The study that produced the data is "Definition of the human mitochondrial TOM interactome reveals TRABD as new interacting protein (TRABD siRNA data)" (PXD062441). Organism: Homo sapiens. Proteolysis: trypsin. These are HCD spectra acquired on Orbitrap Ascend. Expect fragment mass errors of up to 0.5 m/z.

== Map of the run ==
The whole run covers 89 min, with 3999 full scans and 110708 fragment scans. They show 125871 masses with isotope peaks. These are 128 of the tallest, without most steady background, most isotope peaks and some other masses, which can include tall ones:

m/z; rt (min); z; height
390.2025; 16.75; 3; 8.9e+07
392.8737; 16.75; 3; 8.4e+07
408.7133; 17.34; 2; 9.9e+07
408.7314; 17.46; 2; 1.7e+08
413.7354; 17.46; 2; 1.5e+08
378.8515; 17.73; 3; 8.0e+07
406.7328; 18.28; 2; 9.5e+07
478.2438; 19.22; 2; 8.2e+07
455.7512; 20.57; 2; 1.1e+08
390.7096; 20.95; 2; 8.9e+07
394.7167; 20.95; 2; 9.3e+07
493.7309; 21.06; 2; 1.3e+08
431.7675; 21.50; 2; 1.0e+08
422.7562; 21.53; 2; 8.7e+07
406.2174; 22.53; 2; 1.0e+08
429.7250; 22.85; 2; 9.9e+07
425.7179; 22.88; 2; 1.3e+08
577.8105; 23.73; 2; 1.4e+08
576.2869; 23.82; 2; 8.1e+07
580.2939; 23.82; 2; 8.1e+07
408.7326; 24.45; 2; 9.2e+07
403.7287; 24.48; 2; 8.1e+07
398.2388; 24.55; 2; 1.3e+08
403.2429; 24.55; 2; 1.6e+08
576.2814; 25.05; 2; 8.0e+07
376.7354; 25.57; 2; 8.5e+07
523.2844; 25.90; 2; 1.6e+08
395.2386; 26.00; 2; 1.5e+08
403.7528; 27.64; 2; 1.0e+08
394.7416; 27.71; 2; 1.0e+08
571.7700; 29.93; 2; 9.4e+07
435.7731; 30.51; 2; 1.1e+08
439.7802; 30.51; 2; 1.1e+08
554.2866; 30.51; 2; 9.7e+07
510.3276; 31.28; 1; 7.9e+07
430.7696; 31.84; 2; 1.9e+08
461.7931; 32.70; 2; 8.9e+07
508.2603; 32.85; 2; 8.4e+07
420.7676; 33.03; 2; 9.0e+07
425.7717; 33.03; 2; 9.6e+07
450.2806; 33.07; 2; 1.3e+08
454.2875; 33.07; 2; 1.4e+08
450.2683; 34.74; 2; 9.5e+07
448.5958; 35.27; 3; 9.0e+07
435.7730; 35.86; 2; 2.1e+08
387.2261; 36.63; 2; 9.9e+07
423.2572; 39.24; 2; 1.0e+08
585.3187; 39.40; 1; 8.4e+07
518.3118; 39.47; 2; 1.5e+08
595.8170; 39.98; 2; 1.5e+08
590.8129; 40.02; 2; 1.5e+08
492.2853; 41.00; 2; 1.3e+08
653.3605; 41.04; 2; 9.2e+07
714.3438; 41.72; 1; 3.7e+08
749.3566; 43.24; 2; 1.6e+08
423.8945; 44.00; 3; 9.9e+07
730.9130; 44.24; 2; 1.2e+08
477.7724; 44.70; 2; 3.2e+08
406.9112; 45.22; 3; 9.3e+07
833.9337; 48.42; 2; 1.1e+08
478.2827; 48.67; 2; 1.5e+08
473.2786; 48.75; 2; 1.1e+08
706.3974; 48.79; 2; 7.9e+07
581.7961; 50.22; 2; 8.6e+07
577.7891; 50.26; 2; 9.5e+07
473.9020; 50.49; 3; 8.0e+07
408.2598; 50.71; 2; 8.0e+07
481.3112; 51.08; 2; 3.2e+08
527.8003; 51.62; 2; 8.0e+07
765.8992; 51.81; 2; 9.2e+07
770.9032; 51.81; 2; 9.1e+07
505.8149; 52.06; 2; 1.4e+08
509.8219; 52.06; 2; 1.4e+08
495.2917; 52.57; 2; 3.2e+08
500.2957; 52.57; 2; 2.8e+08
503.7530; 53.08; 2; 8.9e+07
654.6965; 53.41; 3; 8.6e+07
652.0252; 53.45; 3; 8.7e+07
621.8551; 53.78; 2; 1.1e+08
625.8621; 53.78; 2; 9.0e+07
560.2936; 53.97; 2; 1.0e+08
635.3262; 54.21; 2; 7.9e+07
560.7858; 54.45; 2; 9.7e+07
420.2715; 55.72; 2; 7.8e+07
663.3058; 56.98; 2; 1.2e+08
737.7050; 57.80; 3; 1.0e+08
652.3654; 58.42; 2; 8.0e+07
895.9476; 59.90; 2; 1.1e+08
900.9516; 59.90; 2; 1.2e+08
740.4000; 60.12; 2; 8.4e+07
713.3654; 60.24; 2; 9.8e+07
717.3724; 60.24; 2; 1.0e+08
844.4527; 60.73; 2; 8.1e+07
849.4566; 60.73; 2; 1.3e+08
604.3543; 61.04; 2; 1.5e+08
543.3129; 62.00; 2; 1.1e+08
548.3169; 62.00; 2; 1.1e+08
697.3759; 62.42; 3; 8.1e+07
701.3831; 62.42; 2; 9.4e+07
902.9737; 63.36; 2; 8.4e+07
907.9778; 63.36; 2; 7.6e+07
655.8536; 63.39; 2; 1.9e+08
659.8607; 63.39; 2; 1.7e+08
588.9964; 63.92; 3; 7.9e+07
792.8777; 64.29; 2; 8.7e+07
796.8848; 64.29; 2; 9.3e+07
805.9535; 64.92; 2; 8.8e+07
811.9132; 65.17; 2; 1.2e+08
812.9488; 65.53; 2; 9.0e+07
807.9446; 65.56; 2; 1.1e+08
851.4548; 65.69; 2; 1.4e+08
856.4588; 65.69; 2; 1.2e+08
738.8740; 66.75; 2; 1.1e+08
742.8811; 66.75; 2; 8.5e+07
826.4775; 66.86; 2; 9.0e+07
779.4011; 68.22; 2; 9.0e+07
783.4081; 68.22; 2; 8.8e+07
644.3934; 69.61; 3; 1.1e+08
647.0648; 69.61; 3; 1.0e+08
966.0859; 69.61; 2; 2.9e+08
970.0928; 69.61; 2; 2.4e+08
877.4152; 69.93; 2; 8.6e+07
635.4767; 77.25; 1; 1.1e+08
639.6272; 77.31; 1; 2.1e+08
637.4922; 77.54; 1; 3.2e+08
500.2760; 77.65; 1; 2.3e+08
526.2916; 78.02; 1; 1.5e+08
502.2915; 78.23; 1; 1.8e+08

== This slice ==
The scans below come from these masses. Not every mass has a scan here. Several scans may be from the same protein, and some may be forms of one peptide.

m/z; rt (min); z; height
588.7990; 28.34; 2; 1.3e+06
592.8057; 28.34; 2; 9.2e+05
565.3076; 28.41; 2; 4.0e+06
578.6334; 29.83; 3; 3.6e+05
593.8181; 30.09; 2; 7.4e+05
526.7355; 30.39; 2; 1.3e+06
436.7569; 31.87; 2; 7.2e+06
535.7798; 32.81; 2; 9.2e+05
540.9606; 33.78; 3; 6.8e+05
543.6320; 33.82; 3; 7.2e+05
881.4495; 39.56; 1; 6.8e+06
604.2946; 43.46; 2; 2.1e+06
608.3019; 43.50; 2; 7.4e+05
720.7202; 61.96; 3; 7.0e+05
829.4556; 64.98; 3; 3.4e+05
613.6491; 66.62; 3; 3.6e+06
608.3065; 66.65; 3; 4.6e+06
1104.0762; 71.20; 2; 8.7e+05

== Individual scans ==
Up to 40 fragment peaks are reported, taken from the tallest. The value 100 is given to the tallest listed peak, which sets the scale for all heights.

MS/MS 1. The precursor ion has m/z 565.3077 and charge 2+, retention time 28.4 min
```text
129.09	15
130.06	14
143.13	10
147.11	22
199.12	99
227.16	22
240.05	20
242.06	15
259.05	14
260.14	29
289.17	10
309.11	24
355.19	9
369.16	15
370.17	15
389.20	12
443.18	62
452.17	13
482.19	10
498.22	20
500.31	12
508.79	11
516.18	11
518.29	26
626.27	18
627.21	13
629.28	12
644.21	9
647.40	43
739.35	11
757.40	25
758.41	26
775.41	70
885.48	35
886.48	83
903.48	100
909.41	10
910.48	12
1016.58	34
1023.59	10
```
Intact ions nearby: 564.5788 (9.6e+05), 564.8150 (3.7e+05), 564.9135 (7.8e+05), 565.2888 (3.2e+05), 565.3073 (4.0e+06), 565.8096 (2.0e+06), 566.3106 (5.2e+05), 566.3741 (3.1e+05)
Peaks accounted for:
y7	903.48
a2	199.12
y7-NH3	886.48
y6	775.41
y5	647.40
y8	1016.58
y2	260.14
y6-NH3	758.41
y4	518.29
y6-H2O	757.40
b2	227.16
y1	147.11
y1-H2O	129.09
y7++	452.17
y3	389.20
y5-H2O	629.28
y8++	508.79
b3	355.19
What it could be:
1) LLQQEEEIK: very strong

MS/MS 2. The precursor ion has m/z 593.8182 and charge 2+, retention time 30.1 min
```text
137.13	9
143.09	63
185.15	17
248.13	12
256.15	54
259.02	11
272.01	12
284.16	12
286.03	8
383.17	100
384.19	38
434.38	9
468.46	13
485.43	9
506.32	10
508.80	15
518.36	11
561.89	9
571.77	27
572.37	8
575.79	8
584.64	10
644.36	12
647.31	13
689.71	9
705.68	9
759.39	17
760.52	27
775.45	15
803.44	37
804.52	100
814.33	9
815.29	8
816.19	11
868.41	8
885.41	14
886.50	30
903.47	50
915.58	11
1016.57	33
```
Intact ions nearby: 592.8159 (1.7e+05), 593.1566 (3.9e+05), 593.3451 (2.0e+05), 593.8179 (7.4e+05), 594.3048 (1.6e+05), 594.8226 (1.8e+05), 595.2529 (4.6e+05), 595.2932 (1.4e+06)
Compared with scan 1, the neutral mass is about 57.02 Da heavier. Shared peaks include that scan's y4, y5, y6, y7, y8 and y8++. Shifted by that mass: that scan's b2 to 284.16.
Peaks accounted for:
a1	143.09
a2	256.15
y7	903.47
y8	1016.57
y8++	508.80
y6	775.45
y7-H2O	885.41
y5	647.31
b2	284.16
y4	518.36
What it could be:
1) (cam)-LLQQEEEIK: moderate

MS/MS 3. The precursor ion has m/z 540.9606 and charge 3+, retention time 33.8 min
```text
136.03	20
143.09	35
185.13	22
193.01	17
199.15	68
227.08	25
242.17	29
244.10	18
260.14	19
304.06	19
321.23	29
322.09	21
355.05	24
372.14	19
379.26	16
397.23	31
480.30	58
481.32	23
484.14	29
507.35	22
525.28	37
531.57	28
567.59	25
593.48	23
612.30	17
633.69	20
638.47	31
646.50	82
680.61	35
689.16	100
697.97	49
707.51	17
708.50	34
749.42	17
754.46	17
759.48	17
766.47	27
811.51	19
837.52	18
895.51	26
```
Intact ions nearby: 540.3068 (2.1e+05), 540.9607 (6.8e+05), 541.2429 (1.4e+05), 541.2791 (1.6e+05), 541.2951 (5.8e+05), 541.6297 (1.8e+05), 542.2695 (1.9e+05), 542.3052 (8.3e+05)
Peaks accounted for:
a2	199.15
y11++	697.97
y4	525.28
y5	638.47
y3	397.23
y2-H2O	242.17
y6	766.47
y7	895.51
b2	227.08
y4-H2O	507.35
y10++	633.69
y2	260.14
y6-NH3	749.42
y12++	754.46
y3-H2O	379.26
What it could be:
1) LIQDQQEQIQHLK: very strong

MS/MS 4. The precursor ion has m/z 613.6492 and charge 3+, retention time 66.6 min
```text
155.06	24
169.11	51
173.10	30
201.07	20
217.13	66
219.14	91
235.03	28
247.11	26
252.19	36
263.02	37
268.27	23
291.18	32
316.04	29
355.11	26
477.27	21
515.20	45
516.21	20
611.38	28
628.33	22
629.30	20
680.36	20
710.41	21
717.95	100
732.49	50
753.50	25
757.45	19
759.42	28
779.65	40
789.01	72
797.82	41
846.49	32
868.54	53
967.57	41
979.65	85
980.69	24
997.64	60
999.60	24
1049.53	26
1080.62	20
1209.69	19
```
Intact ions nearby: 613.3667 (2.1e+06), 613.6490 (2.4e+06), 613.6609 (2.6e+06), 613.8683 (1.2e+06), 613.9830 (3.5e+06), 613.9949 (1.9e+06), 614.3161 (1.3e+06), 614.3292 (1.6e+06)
Peaks accounted for:
a2	217.13
y7	868.54
y8	967.57
y13++	797.82
y2	291.18
b6	759.42
y6	753.50
y1	155.06
y4	477.27
y9	1080.62
y10	1209.69
What it could be:
1) LMC(cam)PQEIVDYIADK(+8)K(+8): very strong

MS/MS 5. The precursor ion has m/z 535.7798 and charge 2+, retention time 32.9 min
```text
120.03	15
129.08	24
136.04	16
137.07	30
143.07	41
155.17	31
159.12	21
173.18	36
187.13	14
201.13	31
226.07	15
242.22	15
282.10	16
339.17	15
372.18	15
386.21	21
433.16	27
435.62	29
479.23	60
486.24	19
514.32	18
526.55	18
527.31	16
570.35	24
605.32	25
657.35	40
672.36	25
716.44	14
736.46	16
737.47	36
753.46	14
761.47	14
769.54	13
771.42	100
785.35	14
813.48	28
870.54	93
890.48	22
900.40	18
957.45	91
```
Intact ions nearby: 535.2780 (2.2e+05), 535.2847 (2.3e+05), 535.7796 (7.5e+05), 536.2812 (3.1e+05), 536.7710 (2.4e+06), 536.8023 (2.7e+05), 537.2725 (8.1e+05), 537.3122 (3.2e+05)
Peaks accounted for:
y6	771.42
y7	870.54
y8	957.45
y8++	479.23
y5	657.35
a2	173.18
y1	155.17
b2	201.13
y1-H2O	137.07
y3	433.16
y4	570.35
y6++ or a4	386.21
immonium F	120.03
b7	785.35
What it could be:
1) LSVNSHFMK(+8): very strong

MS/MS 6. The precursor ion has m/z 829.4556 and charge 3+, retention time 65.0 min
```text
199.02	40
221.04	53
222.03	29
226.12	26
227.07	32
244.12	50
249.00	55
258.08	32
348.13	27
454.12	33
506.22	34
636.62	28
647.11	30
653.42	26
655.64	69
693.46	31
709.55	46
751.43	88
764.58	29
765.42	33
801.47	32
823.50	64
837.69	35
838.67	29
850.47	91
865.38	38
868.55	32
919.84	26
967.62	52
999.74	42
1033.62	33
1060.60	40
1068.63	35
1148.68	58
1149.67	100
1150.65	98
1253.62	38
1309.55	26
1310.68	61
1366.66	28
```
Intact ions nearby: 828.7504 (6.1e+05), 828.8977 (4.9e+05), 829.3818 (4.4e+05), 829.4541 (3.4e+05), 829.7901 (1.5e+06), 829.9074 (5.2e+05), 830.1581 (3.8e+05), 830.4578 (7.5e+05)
Peaks accounted for:
b8	850.47
b7	751.43
p-H2O+++	823.50
y9	967.62
b10	1060.60
y10	1068.63
y8	868.55
y7-NH3	764.58
y6	653.42
y2	226.12
What it could be:
1) VALR(+10)GEDVPLTEQTVSQVLQSAK(+8): strong

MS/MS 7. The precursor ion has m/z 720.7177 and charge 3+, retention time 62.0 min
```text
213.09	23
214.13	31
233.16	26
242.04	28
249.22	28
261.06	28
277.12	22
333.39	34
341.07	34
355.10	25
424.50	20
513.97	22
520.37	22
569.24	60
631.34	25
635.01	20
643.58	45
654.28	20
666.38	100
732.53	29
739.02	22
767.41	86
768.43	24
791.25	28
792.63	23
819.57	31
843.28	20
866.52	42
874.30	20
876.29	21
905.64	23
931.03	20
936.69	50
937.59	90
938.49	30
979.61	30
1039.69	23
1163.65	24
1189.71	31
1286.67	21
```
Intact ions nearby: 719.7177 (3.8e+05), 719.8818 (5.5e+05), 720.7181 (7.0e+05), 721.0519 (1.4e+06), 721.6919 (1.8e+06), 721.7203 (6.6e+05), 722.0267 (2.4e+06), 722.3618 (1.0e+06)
Peaks accounted for:
y6	666.38
y7	767.41
y5	569.24
y8	866.52
y11	1189.71
y9	979.61
b6	631.34
b11-H2O	1163.65
y7 isotope	768.43
b14-H2O++	739.02
y12	1286.67
y12-H2O++	635.01
b8	874.30
What it could be:
1) AAYPDLENPPLLVTPSQQAK(+8): strong

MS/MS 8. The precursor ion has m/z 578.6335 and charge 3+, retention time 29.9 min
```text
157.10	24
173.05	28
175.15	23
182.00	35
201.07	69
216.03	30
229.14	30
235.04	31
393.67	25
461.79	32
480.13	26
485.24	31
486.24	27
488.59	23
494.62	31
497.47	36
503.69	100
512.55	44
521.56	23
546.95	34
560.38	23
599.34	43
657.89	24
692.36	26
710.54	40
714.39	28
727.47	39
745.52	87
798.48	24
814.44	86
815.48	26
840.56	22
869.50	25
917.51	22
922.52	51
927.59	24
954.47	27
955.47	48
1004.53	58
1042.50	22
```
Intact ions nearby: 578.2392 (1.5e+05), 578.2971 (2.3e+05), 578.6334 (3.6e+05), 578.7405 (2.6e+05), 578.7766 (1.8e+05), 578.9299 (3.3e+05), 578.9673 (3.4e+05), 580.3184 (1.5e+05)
Peaks accounted for:
y6	745.52
y9	1004.53
b12-H2O++ or b6-H2O	599.34
y13++	710.54
b2	216.03
y12-H2O++	657.89
y8	917.51
What it could be:
1) NTVSQSISGDPEIDK(+8)K(+8): strong

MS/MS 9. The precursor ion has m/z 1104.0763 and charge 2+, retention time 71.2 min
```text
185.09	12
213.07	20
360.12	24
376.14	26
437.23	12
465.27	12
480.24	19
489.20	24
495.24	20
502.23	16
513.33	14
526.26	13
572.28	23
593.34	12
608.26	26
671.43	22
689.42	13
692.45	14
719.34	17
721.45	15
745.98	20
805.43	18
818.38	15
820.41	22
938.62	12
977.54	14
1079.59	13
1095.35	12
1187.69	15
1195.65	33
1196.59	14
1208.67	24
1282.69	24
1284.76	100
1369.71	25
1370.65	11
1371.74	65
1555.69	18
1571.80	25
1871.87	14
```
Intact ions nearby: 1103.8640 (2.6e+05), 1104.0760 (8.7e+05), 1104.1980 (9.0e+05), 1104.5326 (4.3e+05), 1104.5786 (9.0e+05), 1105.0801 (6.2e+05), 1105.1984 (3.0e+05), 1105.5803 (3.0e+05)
Peaks accounted for:
y11	1284.76
y12	1371.74
a5	608.26
y14	1571.80
b3	360.12
a4	495.24
y6	805.43
b6-H2O	719.34
y10	1187.69
b7-H2O	818.38
b17-H2O	1871.87
y8	977.54
y5	692.45
y3	465.27
p-H2O++	1095.35
What it could be:
1) FPDYLTVSPPIGDLQVFYK(+8): very strong

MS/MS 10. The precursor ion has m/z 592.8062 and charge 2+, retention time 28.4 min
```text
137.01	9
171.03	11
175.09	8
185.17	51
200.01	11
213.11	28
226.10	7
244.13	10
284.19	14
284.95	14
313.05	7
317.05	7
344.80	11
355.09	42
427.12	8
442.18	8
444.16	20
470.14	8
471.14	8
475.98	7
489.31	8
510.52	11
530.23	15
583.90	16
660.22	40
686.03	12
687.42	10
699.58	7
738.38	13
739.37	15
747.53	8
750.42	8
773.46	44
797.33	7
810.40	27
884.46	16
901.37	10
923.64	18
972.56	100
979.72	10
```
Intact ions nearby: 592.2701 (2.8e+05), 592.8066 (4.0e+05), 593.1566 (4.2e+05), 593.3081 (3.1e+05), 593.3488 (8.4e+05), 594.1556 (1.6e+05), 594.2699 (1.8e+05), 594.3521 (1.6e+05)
Peaks accounted for:
y8	972.56
a2	185.17
y6	773.46
y5	660.22
b2	213.11
y3	444.16
p-H2O++	583.90
b3 or y2	284.19
y7 or b8	901.37
y1-H2O	137.01
y3-NH3	427.12
y7-H2O++	442.18
What it could be:
1) VIAQLSEC(cam)EK(+8): very strong

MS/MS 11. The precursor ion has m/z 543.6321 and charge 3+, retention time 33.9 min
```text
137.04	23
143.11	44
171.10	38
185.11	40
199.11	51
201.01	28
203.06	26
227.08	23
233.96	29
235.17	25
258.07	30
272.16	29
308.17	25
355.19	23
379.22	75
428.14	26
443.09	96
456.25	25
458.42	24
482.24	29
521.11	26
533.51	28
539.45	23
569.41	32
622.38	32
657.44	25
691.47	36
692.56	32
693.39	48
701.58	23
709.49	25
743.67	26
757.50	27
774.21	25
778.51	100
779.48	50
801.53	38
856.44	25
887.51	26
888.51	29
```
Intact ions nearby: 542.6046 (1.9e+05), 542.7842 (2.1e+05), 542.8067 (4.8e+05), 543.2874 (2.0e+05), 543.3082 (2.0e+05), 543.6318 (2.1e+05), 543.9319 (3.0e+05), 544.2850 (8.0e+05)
Peaks accounted for:
a2	199.11
y4	533.51
y3++	203.06
b7++	428.14
b2	227.08
y1-H2O	137.04
b3	355.19
What it could be:
1) LIQDQQEQIQHLK(+8): weak

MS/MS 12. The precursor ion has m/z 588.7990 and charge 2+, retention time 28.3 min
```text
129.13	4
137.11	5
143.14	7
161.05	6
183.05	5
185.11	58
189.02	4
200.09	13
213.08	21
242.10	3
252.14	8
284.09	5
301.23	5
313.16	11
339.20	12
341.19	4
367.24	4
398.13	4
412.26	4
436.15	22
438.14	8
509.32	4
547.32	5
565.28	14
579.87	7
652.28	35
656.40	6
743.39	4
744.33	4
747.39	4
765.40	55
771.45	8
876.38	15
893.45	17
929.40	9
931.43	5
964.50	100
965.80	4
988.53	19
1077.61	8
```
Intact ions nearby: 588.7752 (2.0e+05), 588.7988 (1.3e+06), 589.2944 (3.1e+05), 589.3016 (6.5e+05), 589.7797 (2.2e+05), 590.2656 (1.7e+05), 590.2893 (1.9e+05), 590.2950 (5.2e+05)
Compared with scan 10, this peptide measures about 8.01 Da lighter. Shared peaks include scan 10's b2. Moved by the same mass: that scan's y3 to 436.15, y5 to 652.28, y6 to 765.40, y8 to 964.50.
Peaks accounted for:
y8	964.50
a2	185.11
y6	765.40
y5	652.28
y3	436.15
b2	213.08
y7	893.45
y7-NH3	876.38
y4	565.28
y9	1077.61
p-H2O++	579.87
y4-H2O	547.32
y6-H2O	747.39
y1-H2O	129.13
b4	412.26
What it could be:
1) VIAQLSEC(cam)EK: very strong

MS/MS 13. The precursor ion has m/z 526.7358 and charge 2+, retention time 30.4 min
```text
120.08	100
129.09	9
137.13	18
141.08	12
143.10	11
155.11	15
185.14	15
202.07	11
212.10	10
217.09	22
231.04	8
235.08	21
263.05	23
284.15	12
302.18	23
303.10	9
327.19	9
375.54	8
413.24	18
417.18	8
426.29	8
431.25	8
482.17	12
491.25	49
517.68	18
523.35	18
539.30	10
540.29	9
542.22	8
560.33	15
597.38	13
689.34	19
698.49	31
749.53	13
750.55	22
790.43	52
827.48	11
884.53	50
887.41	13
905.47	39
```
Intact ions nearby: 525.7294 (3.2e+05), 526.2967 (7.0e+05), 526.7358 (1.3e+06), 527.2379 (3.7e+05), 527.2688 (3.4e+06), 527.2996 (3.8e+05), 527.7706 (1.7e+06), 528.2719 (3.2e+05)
Peaks accounted for:
y6	790.43
y7	905.47
y2	302.18
b2	263.05
a2	235.08
y5	689.34
p-H2O++	517.68
y1-H2O	137.13
y3-H2O	413.24
y4	560.33
y1	155.11
y7-H2O	887.41
y2-H2O	284.15
y3	431.25
What it could be:
1) FDTEEEFK(+8): very strong

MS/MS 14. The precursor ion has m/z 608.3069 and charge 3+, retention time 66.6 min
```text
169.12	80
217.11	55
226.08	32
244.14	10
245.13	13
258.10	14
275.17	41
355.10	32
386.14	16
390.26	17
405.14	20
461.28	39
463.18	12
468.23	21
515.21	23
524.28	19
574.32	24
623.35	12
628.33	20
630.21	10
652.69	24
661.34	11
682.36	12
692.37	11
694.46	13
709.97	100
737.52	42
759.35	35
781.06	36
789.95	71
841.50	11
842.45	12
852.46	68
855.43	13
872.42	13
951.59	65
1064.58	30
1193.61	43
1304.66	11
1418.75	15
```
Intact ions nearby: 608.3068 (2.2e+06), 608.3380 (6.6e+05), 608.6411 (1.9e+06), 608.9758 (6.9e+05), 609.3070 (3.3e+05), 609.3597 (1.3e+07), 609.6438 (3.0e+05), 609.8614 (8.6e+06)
Relative to scan 4, the neutral mass is about 16.03 Da lighter. The peaks in common include scan 4's b6. Moved by the same mass: that scan's y2 to 275.17, y4 to 461.28, y6 to 737.52, y7 to 852.46, y8 to 951.59.
Peaks accounted for:
y12++	709.97
y13++	789.95
y7	852.46
y8	951.59
a2	217.11
y10	1193.61
y6	737.52
y2	275.17
y4	461.28
y13-H2O++	781.06
b6	759.35
y9	1064.58
y5	574.32
b3	405.14
y9-NH3++ or y9-H2O++	524.28
y3	390.26
y12	1418.75
y2-NH3	258.10
b2	245.13
y14++	855.43
b7	872.42
y11++	661.34
y11-NH3	1304.66
b5	630.21
What it could be:
1) LMC(cam)PQEIVDYIADKK: very strong

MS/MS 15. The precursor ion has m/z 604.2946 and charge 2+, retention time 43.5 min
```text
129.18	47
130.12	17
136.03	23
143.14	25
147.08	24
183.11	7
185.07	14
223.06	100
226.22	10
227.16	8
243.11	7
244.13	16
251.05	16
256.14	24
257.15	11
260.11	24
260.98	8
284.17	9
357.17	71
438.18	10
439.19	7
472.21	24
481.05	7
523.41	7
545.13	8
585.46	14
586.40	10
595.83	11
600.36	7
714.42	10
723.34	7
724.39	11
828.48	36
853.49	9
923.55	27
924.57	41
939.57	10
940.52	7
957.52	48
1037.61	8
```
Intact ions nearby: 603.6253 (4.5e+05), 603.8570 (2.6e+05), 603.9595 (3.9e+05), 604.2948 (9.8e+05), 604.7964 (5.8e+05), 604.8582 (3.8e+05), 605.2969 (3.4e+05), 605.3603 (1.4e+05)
Peaks accounted for:
a2	223.06
y3	357.17
y8	957.52
y1-H2O	129.18
y7	828.48
y1	147.08
y2	260.11
y4	472.21
immonium Y	136.03
b2	251.05
y5	585.46
y6	714.42
y5-H2O++	284.17
y2-NH3	243.11
What it could be:
1) SYENELDPLK: very strong

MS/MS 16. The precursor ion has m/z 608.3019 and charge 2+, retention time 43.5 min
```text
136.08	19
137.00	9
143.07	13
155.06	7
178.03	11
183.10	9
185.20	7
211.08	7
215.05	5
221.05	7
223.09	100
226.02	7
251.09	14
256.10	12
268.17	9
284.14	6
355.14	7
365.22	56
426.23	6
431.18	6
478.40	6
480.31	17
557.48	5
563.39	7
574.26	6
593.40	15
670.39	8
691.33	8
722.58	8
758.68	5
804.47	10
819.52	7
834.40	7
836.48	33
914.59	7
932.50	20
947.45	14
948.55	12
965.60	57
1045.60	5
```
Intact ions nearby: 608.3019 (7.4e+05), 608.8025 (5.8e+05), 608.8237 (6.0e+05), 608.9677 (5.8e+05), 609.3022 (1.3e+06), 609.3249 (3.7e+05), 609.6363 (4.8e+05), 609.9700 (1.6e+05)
Compared with scan 15, this peptide measures about 8.01 Da heavier. Recurring here: scan 15's b2. Shifted by that mass: that scan's y1 to 155.06, y2 to 268.17, y3 to 365.22, y4 to 480.31, y5 to 593.40.
Peaks accounted for:
a2	223.09
y8	965.60
y3	365.22
y7	836.48
immonium Y	136.08
y4	480.31
y5	593.40
y8-H2O	947.45
b2	251.09
y2	268.17
y6	722.58
b7-NH3	834.40
y1	155.06
y7-NH3	819.52
What it could be:
1) SYENELDPLK(+8): very strong

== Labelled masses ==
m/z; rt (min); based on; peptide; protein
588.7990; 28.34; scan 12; VIAQLSEC(cam)EK; RAD50
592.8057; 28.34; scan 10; VIAQLSEC(cam)EK(+8); RAD50
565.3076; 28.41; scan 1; LLQQEEEIK; RARS1
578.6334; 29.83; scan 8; NTVSQSISGDPEIDK(+8)K(+8); EIF2A
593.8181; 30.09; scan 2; (cam)-LLQQEEEIK (uncertain); RARS1, if the peptide is right
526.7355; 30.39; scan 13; FDTEEEFK(+8); RARS1
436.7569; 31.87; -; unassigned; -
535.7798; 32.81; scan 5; LSVNSHFMK(+8); NDUFAB1
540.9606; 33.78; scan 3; LIQDQQEQIQHLK; RAD50
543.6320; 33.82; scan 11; LIQDQQEQIQHLK(+8) (uncertain); RAD50, if the peptide is right
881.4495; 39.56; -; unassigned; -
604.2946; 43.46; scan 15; SYENELDPLK; RAD50
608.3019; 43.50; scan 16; SYENELDPLK(+8); RAD50
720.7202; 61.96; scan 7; AAYPDLENPPLLVTPSQQAK(+8); RARS1
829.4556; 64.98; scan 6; VALR(+10)GEDVPLTEQTVSQVLQSAK(+8); COPZ1
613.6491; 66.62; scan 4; LMC(cam)PQEIVDYIADK(+8)K(+8); NDUFAB1
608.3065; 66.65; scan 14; LMC(cam)PQEIVDYIADKK; NDUFAB1
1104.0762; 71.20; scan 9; FPDYLTVSPPIGDLQVFYK(+8); RARS1

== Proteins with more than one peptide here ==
- Scans 1, 7, 9 and 13: 4 peptides of Arginine--tRNA ligase, cytoplasmic (RARS1, P54136). These scans cover residues 12-20, 90-109, 256-274 and 280-287 of its 660 residues. Scan 2 may belong here too.
- Scans 3, 10, 12, 15 and 16: 3 peptides of DNA repair protein RAD50 (RAD50, Q92878). These scans cover residues 243-252, 852-864 and 983-992 of its 1312 residues. Scan 11 may belong here too.
- Scans 4, 5 and 14: 2 peptides of Acyl carrier protein, mitochondrial (NDUFAB1, O14561). These scans cover residues 98-106 and 138-152 of its 156 residues.